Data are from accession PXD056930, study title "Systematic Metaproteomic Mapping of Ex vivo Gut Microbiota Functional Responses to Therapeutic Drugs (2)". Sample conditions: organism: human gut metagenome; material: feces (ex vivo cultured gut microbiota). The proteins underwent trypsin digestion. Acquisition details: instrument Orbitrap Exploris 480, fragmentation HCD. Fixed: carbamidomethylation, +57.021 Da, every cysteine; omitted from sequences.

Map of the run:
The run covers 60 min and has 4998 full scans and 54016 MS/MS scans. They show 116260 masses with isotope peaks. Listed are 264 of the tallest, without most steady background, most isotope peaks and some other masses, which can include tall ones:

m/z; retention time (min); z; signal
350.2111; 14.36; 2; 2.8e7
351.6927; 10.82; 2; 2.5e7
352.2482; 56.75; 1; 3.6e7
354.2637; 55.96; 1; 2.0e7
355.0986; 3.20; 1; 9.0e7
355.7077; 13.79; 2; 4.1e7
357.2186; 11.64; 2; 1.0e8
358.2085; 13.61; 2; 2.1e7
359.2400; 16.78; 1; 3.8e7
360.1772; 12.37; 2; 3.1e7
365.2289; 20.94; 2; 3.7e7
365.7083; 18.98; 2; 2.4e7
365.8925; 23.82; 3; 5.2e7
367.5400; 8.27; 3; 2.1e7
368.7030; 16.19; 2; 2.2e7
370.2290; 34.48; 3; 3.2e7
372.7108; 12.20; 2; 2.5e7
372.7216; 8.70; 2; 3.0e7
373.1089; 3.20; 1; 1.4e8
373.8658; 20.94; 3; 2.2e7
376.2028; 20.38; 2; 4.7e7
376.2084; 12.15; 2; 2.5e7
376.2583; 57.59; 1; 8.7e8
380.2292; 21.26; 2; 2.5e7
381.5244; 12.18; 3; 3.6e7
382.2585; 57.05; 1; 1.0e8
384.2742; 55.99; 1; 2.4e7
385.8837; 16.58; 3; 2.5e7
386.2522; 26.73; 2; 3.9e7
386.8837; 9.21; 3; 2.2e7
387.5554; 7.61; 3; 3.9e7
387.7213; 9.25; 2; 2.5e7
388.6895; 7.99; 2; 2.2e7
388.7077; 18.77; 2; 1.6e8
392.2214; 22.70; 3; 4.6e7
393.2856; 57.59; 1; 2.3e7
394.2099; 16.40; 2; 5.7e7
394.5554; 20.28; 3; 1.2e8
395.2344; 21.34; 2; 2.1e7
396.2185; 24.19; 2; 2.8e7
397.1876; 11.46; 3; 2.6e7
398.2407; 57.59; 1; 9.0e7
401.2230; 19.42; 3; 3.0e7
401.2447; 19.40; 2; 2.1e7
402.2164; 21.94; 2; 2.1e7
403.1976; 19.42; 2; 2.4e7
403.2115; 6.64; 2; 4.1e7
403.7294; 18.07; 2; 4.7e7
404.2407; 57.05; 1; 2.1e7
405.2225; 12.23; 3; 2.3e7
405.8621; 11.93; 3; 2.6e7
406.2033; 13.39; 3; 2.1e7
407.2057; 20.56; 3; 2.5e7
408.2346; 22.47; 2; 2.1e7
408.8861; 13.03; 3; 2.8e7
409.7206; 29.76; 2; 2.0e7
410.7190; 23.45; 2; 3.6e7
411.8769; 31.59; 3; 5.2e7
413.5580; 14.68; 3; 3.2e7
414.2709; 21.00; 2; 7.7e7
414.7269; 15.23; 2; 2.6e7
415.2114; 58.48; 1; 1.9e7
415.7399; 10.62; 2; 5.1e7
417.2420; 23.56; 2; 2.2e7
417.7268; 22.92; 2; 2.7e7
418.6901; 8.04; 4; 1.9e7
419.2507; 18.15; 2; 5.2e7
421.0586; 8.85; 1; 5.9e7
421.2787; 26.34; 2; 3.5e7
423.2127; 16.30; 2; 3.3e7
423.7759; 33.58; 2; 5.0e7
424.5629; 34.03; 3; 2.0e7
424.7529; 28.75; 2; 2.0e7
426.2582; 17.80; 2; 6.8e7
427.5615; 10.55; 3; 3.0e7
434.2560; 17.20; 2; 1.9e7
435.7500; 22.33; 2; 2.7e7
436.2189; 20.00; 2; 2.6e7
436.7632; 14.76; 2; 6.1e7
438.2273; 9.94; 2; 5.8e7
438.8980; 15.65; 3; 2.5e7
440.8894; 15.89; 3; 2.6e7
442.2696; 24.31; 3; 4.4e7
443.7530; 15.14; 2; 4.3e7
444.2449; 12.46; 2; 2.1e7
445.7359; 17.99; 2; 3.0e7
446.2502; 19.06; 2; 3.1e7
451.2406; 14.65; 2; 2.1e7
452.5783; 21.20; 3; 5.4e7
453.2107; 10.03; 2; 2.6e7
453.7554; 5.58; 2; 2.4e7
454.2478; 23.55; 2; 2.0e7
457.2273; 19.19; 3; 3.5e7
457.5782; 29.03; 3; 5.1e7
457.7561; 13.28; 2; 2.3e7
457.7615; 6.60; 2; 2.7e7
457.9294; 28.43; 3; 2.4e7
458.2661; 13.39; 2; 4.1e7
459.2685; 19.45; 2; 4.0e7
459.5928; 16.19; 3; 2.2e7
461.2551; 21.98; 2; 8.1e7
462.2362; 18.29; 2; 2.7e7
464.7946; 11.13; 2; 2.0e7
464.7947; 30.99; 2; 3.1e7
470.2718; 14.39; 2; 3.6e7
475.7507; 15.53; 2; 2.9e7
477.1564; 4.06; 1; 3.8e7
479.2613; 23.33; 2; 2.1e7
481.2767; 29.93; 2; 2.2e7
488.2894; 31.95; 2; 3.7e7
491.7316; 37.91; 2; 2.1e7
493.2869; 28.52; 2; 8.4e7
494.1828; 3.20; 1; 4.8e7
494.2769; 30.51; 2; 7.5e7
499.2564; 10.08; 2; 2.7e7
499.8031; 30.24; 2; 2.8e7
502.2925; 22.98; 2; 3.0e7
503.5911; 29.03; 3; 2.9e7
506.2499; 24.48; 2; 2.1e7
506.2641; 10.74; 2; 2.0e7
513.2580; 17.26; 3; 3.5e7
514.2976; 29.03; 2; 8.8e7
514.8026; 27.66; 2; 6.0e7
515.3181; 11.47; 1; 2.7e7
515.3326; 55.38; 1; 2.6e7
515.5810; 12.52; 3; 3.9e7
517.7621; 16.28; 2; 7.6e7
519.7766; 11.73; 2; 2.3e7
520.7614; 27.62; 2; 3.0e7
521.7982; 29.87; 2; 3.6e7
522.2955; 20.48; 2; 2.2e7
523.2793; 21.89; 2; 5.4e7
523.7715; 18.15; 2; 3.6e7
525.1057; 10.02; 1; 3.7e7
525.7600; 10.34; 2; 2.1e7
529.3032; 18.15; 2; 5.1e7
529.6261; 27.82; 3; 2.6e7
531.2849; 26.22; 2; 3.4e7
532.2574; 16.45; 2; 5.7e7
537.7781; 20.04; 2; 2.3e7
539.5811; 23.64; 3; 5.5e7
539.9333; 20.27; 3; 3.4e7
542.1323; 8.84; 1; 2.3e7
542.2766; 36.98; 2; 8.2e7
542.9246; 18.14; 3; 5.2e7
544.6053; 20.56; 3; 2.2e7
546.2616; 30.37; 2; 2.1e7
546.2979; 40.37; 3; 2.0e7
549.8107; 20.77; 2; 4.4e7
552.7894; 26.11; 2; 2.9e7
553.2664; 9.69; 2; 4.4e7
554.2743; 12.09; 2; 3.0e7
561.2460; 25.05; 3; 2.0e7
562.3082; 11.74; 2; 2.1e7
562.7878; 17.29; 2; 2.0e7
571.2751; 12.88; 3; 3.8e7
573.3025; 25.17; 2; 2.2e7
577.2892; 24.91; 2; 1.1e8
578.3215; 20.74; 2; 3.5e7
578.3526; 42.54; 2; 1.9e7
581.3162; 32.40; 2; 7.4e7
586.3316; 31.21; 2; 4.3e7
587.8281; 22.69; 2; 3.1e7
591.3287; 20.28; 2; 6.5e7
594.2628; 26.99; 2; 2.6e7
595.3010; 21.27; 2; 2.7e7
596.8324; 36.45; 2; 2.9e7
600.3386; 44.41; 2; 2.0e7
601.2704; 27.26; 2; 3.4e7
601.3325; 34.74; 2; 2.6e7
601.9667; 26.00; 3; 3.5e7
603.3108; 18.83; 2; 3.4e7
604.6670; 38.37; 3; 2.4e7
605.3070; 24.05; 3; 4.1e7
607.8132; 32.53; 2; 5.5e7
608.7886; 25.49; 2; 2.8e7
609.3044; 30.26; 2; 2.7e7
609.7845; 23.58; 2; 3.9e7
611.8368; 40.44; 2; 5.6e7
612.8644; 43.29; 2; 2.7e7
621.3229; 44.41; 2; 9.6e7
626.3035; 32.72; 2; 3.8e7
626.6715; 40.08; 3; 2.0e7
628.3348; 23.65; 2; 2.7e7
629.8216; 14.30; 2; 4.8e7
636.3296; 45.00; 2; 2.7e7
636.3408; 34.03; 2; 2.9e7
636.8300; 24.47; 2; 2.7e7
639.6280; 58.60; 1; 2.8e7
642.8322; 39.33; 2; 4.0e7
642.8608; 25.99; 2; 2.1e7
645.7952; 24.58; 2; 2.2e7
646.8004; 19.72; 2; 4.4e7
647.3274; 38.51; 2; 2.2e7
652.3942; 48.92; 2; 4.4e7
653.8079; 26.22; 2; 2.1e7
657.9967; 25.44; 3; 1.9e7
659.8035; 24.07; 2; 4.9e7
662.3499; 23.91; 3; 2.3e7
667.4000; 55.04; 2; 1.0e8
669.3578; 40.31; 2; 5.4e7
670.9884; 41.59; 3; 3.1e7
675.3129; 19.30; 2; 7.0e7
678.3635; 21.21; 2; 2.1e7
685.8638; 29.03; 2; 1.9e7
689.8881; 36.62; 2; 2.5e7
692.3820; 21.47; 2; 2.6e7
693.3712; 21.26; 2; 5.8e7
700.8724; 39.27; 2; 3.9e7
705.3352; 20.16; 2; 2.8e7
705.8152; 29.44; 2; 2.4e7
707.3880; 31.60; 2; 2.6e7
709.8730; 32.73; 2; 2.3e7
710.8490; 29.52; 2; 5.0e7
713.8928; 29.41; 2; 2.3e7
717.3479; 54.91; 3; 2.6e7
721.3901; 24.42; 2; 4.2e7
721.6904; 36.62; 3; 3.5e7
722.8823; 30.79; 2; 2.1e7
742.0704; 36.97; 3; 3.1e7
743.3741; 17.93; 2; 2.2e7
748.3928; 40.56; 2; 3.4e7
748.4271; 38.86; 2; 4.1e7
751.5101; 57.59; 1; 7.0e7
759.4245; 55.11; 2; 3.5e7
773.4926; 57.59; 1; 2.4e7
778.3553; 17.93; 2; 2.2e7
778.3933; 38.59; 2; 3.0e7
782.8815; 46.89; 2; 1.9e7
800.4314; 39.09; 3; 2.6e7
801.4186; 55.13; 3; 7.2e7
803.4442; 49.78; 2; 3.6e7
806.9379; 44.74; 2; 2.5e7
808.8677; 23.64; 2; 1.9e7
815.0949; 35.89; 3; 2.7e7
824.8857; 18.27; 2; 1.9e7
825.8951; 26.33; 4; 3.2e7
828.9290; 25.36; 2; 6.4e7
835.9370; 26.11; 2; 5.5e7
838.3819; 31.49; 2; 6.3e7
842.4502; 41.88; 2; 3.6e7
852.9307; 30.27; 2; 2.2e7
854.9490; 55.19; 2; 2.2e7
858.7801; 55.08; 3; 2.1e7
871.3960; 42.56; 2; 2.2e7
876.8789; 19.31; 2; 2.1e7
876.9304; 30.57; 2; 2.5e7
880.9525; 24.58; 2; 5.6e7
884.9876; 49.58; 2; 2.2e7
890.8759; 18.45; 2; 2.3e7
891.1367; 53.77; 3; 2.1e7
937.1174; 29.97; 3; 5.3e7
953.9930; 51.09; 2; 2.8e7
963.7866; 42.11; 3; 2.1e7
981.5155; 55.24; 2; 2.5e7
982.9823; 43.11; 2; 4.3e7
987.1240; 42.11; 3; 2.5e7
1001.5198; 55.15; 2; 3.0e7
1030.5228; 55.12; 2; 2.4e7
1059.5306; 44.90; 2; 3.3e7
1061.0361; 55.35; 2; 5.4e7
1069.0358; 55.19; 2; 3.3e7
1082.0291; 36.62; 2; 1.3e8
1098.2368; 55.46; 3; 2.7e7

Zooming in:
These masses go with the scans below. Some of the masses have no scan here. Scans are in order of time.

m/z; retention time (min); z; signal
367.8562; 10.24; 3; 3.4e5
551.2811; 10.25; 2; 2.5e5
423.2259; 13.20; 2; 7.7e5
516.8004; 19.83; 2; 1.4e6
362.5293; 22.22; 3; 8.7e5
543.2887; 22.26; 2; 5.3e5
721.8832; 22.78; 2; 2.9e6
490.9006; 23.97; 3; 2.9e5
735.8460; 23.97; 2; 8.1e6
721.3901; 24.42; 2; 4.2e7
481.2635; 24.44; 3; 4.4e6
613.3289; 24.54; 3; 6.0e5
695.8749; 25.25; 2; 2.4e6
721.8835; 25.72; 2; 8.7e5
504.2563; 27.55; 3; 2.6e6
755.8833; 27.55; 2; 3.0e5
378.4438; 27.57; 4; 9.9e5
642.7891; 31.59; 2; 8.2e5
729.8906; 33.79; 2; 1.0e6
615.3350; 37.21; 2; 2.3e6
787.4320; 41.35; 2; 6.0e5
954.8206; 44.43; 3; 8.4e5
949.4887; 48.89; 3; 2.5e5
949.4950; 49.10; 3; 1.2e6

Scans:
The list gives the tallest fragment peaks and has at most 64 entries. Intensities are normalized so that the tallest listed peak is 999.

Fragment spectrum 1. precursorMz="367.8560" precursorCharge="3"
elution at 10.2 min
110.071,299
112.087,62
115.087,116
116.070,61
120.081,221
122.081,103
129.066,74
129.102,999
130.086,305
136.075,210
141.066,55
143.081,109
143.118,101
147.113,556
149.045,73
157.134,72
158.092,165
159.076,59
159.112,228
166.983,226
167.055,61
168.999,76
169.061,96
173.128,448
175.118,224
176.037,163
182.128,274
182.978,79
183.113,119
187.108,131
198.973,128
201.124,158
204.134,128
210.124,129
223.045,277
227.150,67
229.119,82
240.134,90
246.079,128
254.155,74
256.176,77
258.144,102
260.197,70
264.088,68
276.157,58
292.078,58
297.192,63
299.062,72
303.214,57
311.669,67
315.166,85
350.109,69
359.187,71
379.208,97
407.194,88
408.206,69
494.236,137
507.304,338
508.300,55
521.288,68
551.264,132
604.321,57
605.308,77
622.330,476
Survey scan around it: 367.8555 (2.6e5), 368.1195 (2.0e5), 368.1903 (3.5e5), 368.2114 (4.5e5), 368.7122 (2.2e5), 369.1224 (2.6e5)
Potential peptides:
1) SLNEHLSSSK: very strong
Fragment matches:
110.071	H immonium
129.102	y1-H2O
130.086	y1-NH3
147.113	y1
173.128	a2
183.113	b2-H2O
201.124	b2
315.166	b3
408.206	y4
494.236	internal-LNEH
521.288	y5

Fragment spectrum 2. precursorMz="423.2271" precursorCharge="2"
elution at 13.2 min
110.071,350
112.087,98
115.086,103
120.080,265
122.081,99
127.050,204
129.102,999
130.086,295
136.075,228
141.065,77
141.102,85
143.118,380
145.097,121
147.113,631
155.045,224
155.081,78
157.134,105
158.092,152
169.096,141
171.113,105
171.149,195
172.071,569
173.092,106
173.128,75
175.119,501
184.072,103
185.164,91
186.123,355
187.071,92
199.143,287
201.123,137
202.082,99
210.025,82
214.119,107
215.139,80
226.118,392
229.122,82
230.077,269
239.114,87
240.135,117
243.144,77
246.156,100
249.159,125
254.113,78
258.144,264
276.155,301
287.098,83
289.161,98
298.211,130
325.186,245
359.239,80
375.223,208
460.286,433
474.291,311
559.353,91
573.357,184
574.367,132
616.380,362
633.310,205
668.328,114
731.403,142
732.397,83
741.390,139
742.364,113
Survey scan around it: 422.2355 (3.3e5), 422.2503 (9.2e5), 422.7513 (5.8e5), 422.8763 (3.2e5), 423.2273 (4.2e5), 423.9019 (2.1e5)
Potential peptides:
1) NDGVTIAR: very strong
Fragment matches:
112.087	R-NH3 immonium
158.092	y1-NH3
175.119	y1
202.082	a2
230.077	b2
246.156	y2
287.098	b3
359.239	y3
460.286	y4
559.353	y5
616.380	y6
731.403	y7

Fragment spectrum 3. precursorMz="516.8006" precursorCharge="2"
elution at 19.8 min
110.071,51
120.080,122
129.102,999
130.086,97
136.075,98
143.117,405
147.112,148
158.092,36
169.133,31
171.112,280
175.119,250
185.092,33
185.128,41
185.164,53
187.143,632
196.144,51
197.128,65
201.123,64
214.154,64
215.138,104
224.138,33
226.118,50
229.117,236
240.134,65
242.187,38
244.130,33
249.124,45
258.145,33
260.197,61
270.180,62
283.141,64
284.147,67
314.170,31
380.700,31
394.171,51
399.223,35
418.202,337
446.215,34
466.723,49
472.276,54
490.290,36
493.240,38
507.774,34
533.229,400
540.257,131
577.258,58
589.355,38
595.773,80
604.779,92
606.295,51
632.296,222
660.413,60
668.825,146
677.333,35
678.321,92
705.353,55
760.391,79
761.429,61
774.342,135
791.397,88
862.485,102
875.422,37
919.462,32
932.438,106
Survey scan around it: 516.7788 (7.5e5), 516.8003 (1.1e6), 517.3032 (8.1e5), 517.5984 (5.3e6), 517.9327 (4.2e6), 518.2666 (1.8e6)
Potential peptides:
1) AVTTAVETIK: very strong
Fragment matches:
129.102	y1-H2O
130.086	y1-NH3
143.117	a2
147.112	y1
171.112	b2
242.187	y2-H2O
260.197	y2
472.276	y4-H2O
490.290	y4
589.355	y5
761.429	y7
862.485	y8
Another precursor seems to contribute: TLKEFGDKVDGADR, charge 3, m/z 517.60; its peaks: y1 175.119, b2 215.138, y4 418.202, y5 533.229, y6 632.296, y7 760.391, y8 875.422, y9 932.438

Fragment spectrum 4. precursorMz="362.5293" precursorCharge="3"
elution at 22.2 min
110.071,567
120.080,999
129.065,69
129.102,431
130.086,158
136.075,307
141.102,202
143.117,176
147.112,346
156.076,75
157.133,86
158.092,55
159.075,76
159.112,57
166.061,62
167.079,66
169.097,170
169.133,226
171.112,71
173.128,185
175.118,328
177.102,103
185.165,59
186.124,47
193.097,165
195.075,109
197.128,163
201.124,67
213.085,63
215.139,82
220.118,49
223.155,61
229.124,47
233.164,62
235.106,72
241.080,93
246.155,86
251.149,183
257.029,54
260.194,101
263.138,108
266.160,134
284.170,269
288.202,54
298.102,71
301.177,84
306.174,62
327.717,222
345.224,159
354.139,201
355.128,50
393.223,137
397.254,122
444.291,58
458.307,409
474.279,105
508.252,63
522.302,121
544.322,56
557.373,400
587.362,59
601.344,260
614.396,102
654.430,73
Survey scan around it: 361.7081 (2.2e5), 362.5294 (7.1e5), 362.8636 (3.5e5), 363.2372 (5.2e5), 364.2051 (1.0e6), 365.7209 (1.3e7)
Potential peptides:
1) QEGGIGFIHK: very strong
Fragment matches:
110.071	H immonium
120.080	F immonium
129.102	y1-H2O
130.086	y1-NH3
147.112	y1
241.080	b2-NH3
266.160	y2-H2O
284.170	y2
298.102	b3-NH3
301.177	y5(2+)
354.139	b4-H2O
397.254	y3
544.322	y4
601.344	y5

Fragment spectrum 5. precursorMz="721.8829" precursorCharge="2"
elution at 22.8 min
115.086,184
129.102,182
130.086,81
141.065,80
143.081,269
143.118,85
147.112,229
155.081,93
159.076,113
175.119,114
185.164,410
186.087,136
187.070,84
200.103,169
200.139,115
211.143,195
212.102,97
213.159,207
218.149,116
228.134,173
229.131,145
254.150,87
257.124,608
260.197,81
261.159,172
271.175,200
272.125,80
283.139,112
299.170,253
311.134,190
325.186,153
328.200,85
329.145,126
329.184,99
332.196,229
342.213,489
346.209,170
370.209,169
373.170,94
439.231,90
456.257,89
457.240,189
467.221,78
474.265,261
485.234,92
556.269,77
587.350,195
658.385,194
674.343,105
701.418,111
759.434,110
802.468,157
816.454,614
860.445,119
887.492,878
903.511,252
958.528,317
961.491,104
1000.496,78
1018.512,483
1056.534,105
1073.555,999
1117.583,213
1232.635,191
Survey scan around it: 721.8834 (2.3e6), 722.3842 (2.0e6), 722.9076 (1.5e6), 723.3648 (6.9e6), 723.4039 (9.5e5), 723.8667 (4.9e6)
Potential peptides:
1) AAGGLN(deam)AAGTALQQAK: very strong
Fragment matches:
115.086	a2
129.102	y1-H2O
130.086	y1-NH3
141.065	internal-GT-H2O
143.081	b2
147.112	y1
159.076	internal-GT
186.087	internal-AGG
187.070	internal-N(deam)A
200.103	b3
200.139	y2-H2O
218.149	y2
228.134	internal-GGL
229.131	a4
257.124	b4
299.170	internal-AGGL
329.184	y3-NH3
342.213	a5
346.209	y3
370.209	b5
456.257	y4-H2O
457.240	y4-NH3
467.221	b6-H2O
474.265	y4
485.234	b6
556.269	b7
587.350	y5
658.385	y6
759.434	y7
816.454	y8
887.492	y9
958.528	y10
1056.534	y11-NH3
1073.555	y11

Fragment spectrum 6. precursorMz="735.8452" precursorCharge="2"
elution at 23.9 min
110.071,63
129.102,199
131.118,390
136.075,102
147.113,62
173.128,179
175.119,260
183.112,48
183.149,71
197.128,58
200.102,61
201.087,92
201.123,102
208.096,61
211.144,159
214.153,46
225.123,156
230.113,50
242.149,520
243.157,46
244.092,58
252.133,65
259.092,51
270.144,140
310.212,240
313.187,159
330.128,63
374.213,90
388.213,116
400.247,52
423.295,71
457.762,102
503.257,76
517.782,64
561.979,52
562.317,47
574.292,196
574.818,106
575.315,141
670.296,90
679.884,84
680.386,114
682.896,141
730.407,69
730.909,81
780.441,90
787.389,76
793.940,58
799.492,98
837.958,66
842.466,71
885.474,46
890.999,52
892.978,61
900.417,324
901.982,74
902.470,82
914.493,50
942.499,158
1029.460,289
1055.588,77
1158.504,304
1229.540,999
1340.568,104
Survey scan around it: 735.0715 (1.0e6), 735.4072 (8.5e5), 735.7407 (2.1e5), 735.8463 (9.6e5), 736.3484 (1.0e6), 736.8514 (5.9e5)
Potential peptides:
1) IQAEEYYAEQAR: very strong
Fragment matches:
136.075	Y immonium
175.119	y1
200.102	internal-QA
201.087	internal-AE
214.153	a2
225.123	b2-NH3
242.149	b2
259.092	internal-EE
313.187	b3
330.128	internal-AEE
374.213	y3
503.257	y4
574.292	y5
670.296	y11-H2O(2+)
900.417	y7
1029.460	y8
1158.504	y9
1229.540	y10
1340.568	y11-NH3

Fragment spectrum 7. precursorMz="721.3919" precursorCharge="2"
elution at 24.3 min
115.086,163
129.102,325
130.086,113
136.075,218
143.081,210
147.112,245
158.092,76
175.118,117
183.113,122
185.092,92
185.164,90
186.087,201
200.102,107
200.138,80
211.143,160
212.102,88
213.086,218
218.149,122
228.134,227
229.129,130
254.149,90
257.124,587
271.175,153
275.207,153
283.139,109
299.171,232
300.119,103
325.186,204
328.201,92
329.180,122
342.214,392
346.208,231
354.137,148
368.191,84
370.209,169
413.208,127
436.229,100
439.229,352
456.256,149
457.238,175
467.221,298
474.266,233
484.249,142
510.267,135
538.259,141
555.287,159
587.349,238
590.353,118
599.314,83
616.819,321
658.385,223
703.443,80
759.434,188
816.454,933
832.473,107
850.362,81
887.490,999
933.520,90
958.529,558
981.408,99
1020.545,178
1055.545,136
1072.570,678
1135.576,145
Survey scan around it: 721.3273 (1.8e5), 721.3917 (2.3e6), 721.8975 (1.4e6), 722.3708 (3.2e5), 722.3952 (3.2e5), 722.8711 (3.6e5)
Relative to scan 5, the neutral mass is about 0.98 Da lighter. Shared peaks include that scan's y3, y4, y5, y6, y7, y8, y9 and y10. Moved by the same mass: scan 5's b6 to 484.249, b7 to 555.287, y11 to 1072.570.
Potential peptides:
1) AAGGLNAAGTALQQAK: very strong
Fragment matches:
115.086	a2
129.102	y1-H2O
130.086	y1-NH3
143.081	b2
147.112	y1
158.092	internal-NA-CO
186.087	internal-NA
200.102	b3
200.138	y2-H2O
218.149	y2
228.134	internal-LN
229.129	a4
257.124	b4
299.171	internal-LNA
329.180	y3-NH3
342.214	a5
346.208	y3
370.209	b5
456.256	y4-H2O
457.238	y4-NH3
467.221	b6-NH3
474.266	y4
484.249	b6
538.259	b7-NH3
555.287	b7
587.349	y5
658.385	y6
759.434	y7
816.454	y8
887.490	y9
958.529	y10
1055.545	y11-NH3
1072.570	y11

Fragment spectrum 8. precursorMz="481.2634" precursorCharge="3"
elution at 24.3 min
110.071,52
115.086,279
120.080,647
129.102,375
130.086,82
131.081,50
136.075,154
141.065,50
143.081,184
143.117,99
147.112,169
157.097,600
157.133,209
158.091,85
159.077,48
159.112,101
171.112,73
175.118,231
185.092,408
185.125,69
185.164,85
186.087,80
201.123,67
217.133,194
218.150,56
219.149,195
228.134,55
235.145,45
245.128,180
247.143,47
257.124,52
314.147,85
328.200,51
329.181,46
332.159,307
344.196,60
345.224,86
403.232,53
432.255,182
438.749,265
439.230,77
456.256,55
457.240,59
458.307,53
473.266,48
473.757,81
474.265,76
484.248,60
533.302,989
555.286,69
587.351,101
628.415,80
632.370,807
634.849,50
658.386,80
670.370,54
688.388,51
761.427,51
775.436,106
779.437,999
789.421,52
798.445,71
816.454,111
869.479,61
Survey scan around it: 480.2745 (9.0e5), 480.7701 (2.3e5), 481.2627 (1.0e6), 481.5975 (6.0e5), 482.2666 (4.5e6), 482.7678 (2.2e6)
Same neutral mass as scan 7, at another charge and at about the same time. Recurring here: scan 7's b6, b7, y1, y2, y4, y5, y6 and y8.
Potential peptides:
1) AAGGLNAAGTALQQAK: very strong
Fragment matches:
115.086	a2
129.102	y1-H2O
130.086	y1-NH3
143.081	b2
147.112	y1
201.123	y2-NH3
218.150	y2
257.124	b4
329.181	y3-NH3
456.256	y4-H2O
457.240	y4-NH3
474.265	y4
484.248	b6
555.286	b7
587.351	y5
658.386	y6
798.445	y8-H2O
816.454	y8
869.479	y9-H2O

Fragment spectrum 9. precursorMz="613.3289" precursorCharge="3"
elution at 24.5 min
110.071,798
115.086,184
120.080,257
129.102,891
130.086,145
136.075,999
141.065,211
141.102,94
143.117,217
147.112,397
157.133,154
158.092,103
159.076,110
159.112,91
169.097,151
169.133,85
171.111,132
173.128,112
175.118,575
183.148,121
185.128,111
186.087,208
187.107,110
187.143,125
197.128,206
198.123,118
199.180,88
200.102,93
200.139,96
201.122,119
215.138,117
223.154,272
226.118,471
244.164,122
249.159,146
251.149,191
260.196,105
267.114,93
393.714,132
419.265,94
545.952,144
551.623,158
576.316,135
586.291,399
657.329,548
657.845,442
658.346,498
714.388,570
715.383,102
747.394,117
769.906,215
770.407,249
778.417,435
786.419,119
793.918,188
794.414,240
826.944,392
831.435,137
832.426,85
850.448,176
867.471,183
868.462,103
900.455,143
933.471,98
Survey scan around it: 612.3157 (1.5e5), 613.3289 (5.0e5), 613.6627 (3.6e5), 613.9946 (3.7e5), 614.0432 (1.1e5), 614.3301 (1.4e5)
Potential peptides:
1) GGAPQIYRQPLAGGPAER: very strong
Fragment matches:
136.075	Y immonium
158.092	a3
175.118	y1
186.087	b3
226.118	internal-GAP
576.316	y11(2+)
586.291	y6
657.329	y7
657.845	y12(2+)
658.346	y12(2+) M+1
714.388	y13(2+)
769.906	y14-NH3(2+)
770.407	y8
778.417	y14(2+)
786.419	internal-PQIYRQ
826.944	y15(2+)
832.426	b17(2+)
867.471	y9

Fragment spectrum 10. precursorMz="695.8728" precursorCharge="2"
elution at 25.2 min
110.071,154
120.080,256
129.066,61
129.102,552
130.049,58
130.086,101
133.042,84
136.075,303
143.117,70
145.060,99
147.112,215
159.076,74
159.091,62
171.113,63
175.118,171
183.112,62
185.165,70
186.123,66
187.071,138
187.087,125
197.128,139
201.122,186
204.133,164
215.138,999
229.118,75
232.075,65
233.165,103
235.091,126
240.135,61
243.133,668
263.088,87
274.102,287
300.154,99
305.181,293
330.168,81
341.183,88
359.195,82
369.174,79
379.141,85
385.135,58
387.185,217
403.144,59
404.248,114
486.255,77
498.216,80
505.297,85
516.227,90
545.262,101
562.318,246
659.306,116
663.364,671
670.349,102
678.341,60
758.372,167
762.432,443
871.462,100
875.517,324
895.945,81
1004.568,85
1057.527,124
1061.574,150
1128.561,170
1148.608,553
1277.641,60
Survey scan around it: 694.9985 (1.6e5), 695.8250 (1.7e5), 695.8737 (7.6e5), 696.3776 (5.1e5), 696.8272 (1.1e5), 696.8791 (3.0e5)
Potential peptides:
1) LESGELVTGTVTGK: very strong
Fragment matches:
129.102	y1-H2O
130.086	y1-NH3
145.060	internal-SG
147.112	y1
159.076	internal-TG
183.112	internal-VT-H2O
186.123	y2-H2O
187.071	internal-GE
201.122	internal-VT
204.133	y2
215.138	a2
243.133	b2
274.102	internal-ESG
300.154	internal-GEL
305.181	y3
330.168	b3
369.174	b4-H2O
387.185	b4
403.144	internal-ESGE
404.248	y4
498.216	b5-H2O
505.297	y5
516.227	b5
562.318	y6
663.364	y7
762.432	y8
875.517	y9
1004.568	y10
1061.574	y11
1148.608	y12
1277.641	y13

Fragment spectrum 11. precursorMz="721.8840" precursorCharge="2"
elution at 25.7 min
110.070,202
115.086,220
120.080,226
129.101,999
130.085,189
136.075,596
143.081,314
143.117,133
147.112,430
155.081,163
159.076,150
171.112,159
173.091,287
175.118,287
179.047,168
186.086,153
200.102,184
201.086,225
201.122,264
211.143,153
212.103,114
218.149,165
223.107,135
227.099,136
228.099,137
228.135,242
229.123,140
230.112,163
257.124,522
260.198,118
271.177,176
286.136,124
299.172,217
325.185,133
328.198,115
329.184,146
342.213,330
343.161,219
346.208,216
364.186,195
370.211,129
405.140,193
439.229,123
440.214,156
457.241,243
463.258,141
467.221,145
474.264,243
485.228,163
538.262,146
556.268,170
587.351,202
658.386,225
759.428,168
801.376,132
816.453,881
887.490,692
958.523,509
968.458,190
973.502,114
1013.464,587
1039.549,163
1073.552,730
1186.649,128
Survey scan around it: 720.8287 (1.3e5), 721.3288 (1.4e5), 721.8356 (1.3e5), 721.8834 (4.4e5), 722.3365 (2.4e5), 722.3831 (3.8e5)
Same precursor as scan 5, but 3 min later. The peaks in common include that scan's y4, y5, y6, y7, y8, y9, y10 and y11.
Potential peptides:
1) AAGGLN(deam)AAGTALQQAK: very strong
Fragment matches:
115.086	a2
129.101	y1-H2O
130.085	y1-NH3
143.081	b2
143.117	internal-GL-CO
147.112	y1
155.081	internal-TA-H2O
159.076	internal-GT
171.112	internal-GL
173.091	internal-TA
186.086	internal-AGG
200.102	b3
201.122	y2-NH3
212.103	internal-AGT-H2O
218.149	y2
228.135	internal-GGL
230.112	internal-AGT
257.124	b4
286.136	internal-GLN(deam)
299.172	internal-AGGL
328.198	y3-H2O
329.184	y3-NH3
342.213	a5
343.161	internal-GGLN(deam)
346.208	y3
370.211	b5
457.241	y4-NH3
467.221	b6-H2O
474.264	y4
485.228	b6
538.262	b7-H2O
556.268	b7
587.351	y5
658.386	y6
759.428	y7
816.453	y8
887.490	y9
958.523	y10
1073.552	y11
1186.649	y12

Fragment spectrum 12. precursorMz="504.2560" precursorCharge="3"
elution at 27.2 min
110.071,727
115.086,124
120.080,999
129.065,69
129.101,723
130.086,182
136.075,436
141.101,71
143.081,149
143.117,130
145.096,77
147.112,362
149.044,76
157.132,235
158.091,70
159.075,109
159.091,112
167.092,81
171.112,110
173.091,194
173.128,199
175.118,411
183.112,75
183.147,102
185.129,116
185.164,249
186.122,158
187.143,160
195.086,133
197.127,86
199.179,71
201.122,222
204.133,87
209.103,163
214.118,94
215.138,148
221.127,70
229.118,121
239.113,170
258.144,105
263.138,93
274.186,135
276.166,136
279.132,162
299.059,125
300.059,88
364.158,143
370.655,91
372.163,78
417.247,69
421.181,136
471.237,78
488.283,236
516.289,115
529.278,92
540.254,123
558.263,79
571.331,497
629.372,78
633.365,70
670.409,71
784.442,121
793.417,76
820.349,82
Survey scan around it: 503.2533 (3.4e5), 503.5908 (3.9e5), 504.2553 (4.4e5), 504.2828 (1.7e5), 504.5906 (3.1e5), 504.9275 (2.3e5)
Potential peptides:
1) THSTYHNVPWLR: strong
Fragment matches:
110.071	H immonium
136.075	Y immonium
158.091	y1-NH3
159.091	W immonium
175.118	y1
239.113	b2
364.158	b6(2+)
421.181	b7(2+)
571.331	y4
670.409	y5
784.442	y6

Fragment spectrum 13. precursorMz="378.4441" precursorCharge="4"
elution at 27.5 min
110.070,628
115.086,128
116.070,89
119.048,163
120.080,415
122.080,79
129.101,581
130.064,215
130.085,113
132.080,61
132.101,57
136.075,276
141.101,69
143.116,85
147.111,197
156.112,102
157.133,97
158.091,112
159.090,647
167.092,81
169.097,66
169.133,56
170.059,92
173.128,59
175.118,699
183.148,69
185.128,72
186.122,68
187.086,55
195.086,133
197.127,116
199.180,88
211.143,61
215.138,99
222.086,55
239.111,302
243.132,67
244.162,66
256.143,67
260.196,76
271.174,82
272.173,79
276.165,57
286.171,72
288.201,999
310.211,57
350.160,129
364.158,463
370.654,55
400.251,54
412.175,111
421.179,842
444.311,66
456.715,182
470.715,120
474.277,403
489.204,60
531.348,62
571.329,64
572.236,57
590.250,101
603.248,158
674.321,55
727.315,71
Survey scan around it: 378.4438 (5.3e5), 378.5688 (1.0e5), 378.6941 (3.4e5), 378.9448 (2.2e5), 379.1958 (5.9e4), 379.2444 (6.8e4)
The same neutral mass as scan 12, at another charge and at about the same time. Recurring here: scan 12's b2, b6(2+), b7(2+), y1 and y4.
Potential peptides:
1) THSTYHNVPWLR: very strong
Fragment matches:
110.070	H immonium
136.075	Y immonium
158.091	y1-NH3
159.090	W immonium
169.133	internal-VP-CO
175.118	y1
197.127	internal-VP
239.111	b2
271.174	y2-NH3
286.171	y4(2+)
288.201	y2
364.158	b6(2+)
412.175	b7-H2O(2+)
421.179	b7(2+)
470.715	b8(2+)
474.277	y3
489.204	internal-HSTY
571.329	y4
572.236	b5-H2O
590.250	b5
727.315	b6

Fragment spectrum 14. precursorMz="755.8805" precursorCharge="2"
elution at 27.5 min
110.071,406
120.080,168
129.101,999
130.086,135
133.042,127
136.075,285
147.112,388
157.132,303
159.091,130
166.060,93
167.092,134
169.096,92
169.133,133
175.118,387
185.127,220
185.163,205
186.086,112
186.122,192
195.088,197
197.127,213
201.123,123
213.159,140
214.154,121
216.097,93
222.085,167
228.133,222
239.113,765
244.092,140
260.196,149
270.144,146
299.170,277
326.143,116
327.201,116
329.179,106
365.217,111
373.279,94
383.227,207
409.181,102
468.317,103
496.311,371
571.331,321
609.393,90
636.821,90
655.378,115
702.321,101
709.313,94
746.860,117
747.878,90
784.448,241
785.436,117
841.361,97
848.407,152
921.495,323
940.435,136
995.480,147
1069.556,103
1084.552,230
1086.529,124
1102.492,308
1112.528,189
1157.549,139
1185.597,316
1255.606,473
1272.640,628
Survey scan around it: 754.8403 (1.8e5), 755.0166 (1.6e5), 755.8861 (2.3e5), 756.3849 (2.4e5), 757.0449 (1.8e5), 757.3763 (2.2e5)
The same neutral mass as scan 12, in a different charge state and at about the same time. Recurring here: scan 12's b2, y1, y4 and y6.
Potential peptides:
1) THSTYHNVPWLR: very strong
Fragment matches:
110.071	H immonium
136.075	Y immonium
159.091	W immonium
175.118	y1
239.113	b2
326.143	b3
409.181	b4-H2O
571.331	y4
636.821	y10(2+)
709.313	b6-H2O
746.860	parent-H2O(2+)
784.448	y6
841.361	b7
921.495	y7
940.435	b8
1084.552	y8
1185.597	y9
1255.606	y10-NH3
1272.640	y10

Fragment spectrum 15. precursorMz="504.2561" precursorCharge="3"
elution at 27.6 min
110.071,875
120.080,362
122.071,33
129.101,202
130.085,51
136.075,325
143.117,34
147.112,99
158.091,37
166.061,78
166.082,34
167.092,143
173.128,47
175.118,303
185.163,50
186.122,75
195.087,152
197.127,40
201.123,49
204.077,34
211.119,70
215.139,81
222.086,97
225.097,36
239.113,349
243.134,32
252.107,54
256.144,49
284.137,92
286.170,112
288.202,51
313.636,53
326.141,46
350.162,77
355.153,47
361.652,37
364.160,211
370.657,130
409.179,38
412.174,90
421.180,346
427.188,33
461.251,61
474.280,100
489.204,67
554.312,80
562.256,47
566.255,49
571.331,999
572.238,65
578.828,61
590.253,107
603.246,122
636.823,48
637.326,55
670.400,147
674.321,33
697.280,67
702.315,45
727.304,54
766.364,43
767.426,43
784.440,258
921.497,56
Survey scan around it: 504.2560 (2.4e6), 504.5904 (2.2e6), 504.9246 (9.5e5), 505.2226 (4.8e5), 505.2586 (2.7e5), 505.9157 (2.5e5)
The same neutral mass as scan 14, in a different charge state and at about the same time. Shared peaks include that scan's b2, b3, y1, y4, y6, y7 and y10(2+).
Potential peptides:
1) THSTYHNVPWLR: very strong
Fragment matches:
110.071	H immonium
136.075	Y immonium
158.091	y1-NH3
175.118	y1
197.127	internal-VP
211.119	a2
225.097	internal-HS
239.113	b2
252.107	internal-HN
256.144	internal-PW-CO
284.137	internal-PW
286.170	y4(2+)
288.202	y2
326.141	b3
355.153	b6-H2O(2+)
364.160	b6(2+)
409.179	b4-H2O
412.174	b7-H2O(2+)
421.180	b7(2+)
427.188	b4
461.251	y7(2+)
474.280	y3
489.204	internal-HSTY
554.312	y4-NH3
562.256	a5
571.331	y4
572.238	b5-H2O
590.253	b5
636.823	y10(2+)
637.326	y10(2+) M+1
670.400	y5
727.304	b6
767.426	y6-NH3
784.440	y6
921.497	y7

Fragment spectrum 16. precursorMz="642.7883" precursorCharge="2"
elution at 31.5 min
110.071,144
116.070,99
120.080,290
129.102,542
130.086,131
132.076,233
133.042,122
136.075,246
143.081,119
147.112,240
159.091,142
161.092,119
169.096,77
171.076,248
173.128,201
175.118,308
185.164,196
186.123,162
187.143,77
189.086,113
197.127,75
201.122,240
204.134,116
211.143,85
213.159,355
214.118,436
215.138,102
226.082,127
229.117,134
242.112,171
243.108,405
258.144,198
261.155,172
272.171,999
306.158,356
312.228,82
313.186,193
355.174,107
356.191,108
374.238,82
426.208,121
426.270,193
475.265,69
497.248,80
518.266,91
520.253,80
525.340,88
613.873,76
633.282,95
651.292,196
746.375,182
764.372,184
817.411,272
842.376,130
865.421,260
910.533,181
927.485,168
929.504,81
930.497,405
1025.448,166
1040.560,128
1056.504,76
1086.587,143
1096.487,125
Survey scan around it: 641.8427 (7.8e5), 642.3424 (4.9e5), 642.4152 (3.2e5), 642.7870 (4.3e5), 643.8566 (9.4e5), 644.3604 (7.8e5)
Potential peptides: none found

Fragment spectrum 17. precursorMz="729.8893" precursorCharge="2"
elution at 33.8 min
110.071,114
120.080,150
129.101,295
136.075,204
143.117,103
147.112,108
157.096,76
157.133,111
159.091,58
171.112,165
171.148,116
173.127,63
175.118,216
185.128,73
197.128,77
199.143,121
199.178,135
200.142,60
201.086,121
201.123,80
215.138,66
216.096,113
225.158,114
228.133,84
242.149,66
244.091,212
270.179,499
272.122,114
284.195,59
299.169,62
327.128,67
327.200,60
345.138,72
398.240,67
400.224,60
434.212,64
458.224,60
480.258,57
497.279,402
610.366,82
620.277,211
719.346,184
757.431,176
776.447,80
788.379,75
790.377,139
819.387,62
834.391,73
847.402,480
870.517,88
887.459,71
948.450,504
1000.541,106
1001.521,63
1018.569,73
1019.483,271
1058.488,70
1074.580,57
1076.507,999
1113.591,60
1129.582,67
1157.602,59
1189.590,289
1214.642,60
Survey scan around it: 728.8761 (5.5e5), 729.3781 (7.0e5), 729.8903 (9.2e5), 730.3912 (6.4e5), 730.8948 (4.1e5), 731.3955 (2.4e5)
Potential peptides:
1) VGILGATGAVGEQMR: very strong
Fragment matches:
129.101	a2
143.117	internal-GI-CO
157.096	b2
171.112	internal-GI
175.118	y1
228.133	internal-GAV
242.149	internal-LGA
270.179	b3
284.195	internal-GIL
434.212	y3
620.277	y5
719.346	y6
790.377	y7
847.402	y8
948.450	y9
1019.483	y10
1058.488	y11-H2O
1076.507	y11
1189.590	y12

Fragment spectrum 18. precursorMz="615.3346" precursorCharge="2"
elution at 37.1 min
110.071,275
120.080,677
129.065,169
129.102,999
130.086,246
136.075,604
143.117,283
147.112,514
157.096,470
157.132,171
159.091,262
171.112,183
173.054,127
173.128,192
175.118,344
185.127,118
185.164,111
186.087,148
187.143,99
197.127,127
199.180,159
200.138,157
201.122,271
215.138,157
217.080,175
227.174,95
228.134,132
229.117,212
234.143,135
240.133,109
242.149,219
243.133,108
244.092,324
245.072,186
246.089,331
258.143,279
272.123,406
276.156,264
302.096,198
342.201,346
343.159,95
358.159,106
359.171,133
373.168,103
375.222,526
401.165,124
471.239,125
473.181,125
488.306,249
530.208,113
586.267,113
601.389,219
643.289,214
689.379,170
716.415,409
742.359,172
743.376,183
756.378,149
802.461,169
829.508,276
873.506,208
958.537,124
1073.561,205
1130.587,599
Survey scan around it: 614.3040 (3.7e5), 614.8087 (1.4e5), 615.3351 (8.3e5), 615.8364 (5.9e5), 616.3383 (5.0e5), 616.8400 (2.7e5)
Potential peptides:
1) VGDELDLIVEK: very strong
Fragment matches:
129.102	a2
130.086	y1-NH3
147.112	y1
157.096	b2
258.143	y2-H2O
272.123	b3
276.156	y2
302.096	internal-GDE
342.201	internal-LDL
358.159	internal-DEL
373.168	a4
375.222	y3
401.165	b4
471.239	internal-ELDL
488.306	y4
601.389	y5
716.415	y6
742.359	b7
958.537	y8
1073.561	y9
1130.587	y10

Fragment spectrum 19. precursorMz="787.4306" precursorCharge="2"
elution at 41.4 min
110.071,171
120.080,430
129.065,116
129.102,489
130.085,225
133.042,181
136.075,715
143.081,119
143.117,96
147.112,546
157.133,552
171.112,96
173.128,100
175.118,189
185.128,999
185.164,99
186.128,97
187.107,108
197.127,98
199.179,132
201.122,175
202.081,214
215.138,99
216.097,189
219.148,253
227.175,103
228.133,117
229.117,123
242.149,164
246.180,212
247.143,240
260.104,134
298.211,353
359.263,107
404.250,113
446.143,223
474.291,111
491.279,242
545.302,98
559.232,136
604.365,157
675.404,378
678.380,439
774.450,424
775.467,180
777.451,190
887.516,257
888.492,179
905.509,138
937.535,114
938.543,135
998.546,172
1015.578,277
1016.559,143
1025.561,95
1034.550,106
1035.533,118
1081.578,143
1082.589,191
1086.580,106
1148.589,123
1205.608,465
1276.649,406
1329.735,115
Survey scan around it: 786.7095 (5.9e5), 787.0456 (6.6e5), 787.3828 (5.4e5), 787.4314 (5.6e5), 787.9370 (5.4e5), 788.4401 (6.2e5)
Potential peptides:
1) ALIAGNEQVGFDLVK: very strong
Fragment matches:
120.080	F immonium
129.065	internal-AG
129.102	y1-H2O
130.085	y1-NH3
147.112	y1
157.133	a2
185.128	b2
199.179	internal-LI-CO
201.122	internal-DL-CO
227.175	internal-LI
228.133	internal-QV
229.117	internal-DL
242.149	internal-IAG
246.180	y2
298.211	b3
359.263	y3
474.291	y4
678.380	y6
777.451	y7
905.509	y8
1034.550	y9
1148.589	y10
1205.608	y11
1276.649	y12
Another precursor seems to contribute: NSEDLIAATSDCGSYVALSSAVK, charge 3, m/z 786.71; its peaks: b2 202.081, y4 404.250, y5 491.279, b5 559.232, y6 604.365, y7 675.404, y9 937.535, y11 1081.578

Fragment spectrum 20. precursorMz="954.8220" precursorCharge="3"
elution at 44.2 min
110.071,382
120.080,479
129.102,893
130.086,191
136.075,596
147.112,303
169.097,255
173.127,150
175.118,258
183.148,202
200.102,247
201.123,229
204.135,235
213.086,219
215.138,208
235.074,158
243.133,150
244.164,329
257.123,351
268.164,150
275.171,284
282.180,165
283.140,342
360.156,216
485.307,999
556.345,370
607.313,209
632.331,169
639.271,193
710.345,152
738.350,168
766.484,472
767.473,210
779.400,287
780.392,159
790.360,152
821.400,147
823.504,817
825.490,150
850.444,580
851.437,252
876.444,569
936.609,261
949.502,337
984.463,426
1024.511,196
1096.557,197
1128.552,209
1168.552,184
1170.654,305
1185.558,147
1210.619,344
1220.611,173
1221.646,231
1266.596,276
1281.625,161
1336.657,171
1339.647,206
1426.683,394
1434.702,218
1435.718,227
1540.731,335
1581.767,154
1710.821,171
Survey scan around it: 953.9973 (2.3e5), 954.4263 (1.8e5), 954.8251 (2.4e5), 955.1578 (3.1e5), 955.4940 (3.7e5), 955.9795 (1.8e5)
Potential peptides:
1) YKDIYTEAPANPDTLSM(ox)LGPIAPLAGK: strong
Fragment matches:
129.102	y1-H2O
130.086	y1-NH3
136.075	Y immonium
147.112	y1
204.135	y2
268.164	internal-LGP
275.171	y3
282.180	internal-PIA
283.140	internal-PAN
485.307	y5
556.345	y6
766.484	y8
790.360	b14(2+)
823.504	y9
984.463	b8
1170.654	y12
1266.596	b11

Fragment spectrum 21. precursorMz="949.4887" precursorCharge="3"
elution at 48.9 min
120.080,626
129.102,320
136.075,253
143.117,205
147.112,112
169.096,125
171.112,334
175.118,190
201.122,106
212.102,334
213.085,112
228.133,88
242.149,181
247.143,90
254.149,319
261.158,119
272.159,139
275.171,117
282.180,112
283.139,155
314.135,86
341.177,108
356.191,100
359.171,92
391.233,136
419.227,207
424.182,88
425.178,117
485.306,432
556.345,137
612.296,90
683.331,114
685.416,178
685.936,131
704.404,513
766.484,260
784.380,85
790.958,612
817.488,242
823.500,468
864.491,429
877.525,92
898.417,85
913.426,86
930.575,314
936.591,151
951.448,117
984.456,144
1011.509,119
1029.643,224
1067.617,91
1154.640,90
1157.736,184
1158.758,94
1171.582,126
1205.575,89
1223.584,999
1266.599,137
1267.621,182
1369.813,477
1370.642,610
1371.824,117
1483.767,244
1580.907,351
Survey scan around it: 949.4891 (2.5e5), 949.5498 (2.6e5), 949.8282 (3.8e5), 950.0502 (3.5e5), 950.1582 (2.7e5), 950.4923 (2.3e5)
Against scan 20, this peptide measures about 16.00 Da lighter. Shared peaks include scan 20's b8, b11, y1, y3, y5, y6, y8 and y9. Shifted by that mass: that scan's y12 to 1154.640.
Potential peptides:
1) YKDIYTEAPANPDTLSMLGPIAPLAGK: very strong
Fragment matches:
129.102	y1-H2O
136.075	Y immonium
147.112	y1
275.171	y3
485.306	y5
556.345	y6
683.331	b5
766.484	y8
784.380	b6
823.500	y9
913.426	b7
936.591	y10
984.456	b8
1067.617	y11
1154.640	y12
1266.599	b11
Another precursor seems to contribute: AVFPNPDKVLLPGLYVR, charge 2, m/z 949.55; its peaks: b2 171.112, y1 175.118, y6 704.404, y7 817.488, y8 930.575, y9 1029.643, y10 1157.736, y12 1369.813, y14 1580.907

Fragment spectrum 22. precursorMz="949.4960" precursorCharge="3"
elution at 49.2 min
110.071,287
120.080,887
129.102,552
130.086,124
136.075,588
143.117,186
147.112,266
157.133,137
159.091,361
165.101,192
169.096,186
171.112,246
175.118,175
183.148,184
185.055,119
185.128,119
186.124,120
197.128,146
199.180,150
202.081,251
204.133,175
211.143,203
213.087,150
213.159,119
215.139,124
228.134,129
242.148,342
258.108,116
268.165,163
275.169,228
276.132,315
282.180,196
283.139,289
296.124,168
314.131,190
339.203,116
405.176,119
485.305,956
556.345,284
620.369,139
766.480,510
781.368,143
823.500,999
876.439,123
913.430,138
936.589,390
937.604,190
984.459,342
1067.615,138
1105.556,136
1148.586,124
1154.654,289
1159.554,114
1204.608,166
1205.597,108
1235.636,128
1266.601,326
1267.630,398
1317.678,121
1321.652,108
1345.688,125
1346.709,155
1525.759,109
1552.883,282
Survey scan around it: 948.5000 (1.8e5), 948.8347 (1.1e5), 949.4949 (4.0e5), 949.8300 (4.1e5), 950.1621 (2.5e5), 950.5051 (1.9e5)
Same precursor as scan 21 and at about the same time. The peaks in common include scan 21's y3, y5, y6, y8, y9, y10, y11 and y12.
Potential peptides:
1) YKDIYTEAPANPDTLSMLGPIAPLAGK: very strong
Fragment matches:
129.102	y1-H2O
130.086	y1-NH3
136.075	Y immonium
147.112	y1
186.124	y2-H2O
204.133	y2
242.148	internal-LAG
268.165	internal-LGP
275.169	y3
282.180	internal-PIA
283.139	internal-PAN
296.124	internal-PDT-H2O
314.131	internal-PDT
339.203	internal-GPIA
485.305	y5
556.345	y6
766.480	y8
781.368	b14-H2O(2+)
823.500	y9
913.430	b7
936.589	y10
984.459	b8
1067.615	y11
1154.654	y12
1266.601	b11

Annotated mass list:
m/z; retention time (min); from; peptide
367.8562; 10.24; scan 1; SLNEHLSSSK
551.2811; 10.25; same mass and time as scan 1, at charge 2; SLNEHLSSSK
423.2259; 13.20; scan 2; NDGVTIAR
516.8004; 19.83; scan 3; AVTTAVETIK
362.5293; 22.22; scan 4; QEGGIGFIHK
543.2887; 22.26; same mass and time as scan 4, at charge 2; QEGGIGFIHK
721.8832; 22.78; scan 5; AAGGLN(deam)AAGTALQQAK
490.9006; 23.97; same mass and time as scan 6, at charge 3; IQAEEYYAEQAR
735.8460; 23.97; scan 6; IQAEEYYAEQAR
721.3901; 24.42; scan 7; AAGGLNAAGTALQQAK
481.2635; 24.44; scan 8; AAGGLNAAGTALQQAK
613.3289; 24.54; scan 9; GGAPQIYRQPLAGGPAER
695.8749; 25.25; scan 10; LESGELVTGTVTGK
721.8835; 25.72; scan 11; AAGGLN(deam)AAGTALQQAK
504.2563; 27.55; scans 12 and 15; THSTYHNVPWLR
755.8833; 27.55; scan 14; THSTYHNVPWLR
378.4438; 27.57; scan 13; THSTYHNVPWLR
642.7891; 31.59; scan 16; no label
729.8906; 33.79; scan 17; VGILGATGAVGEQMR
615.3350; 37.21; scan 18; VGDELDLIVEK
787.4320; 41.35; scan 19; ALIAGNEQVGFDLVK
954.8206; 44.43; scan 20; YKDIYTEAPANPDTLSM(ox)LGPIAPLAGK
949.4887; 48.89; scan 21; YKDIYTEAPANPDTLSMLGPIAPLAGK
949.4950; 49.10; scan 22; YKDIYTEAPANPDTLSMLGPIAPLAGK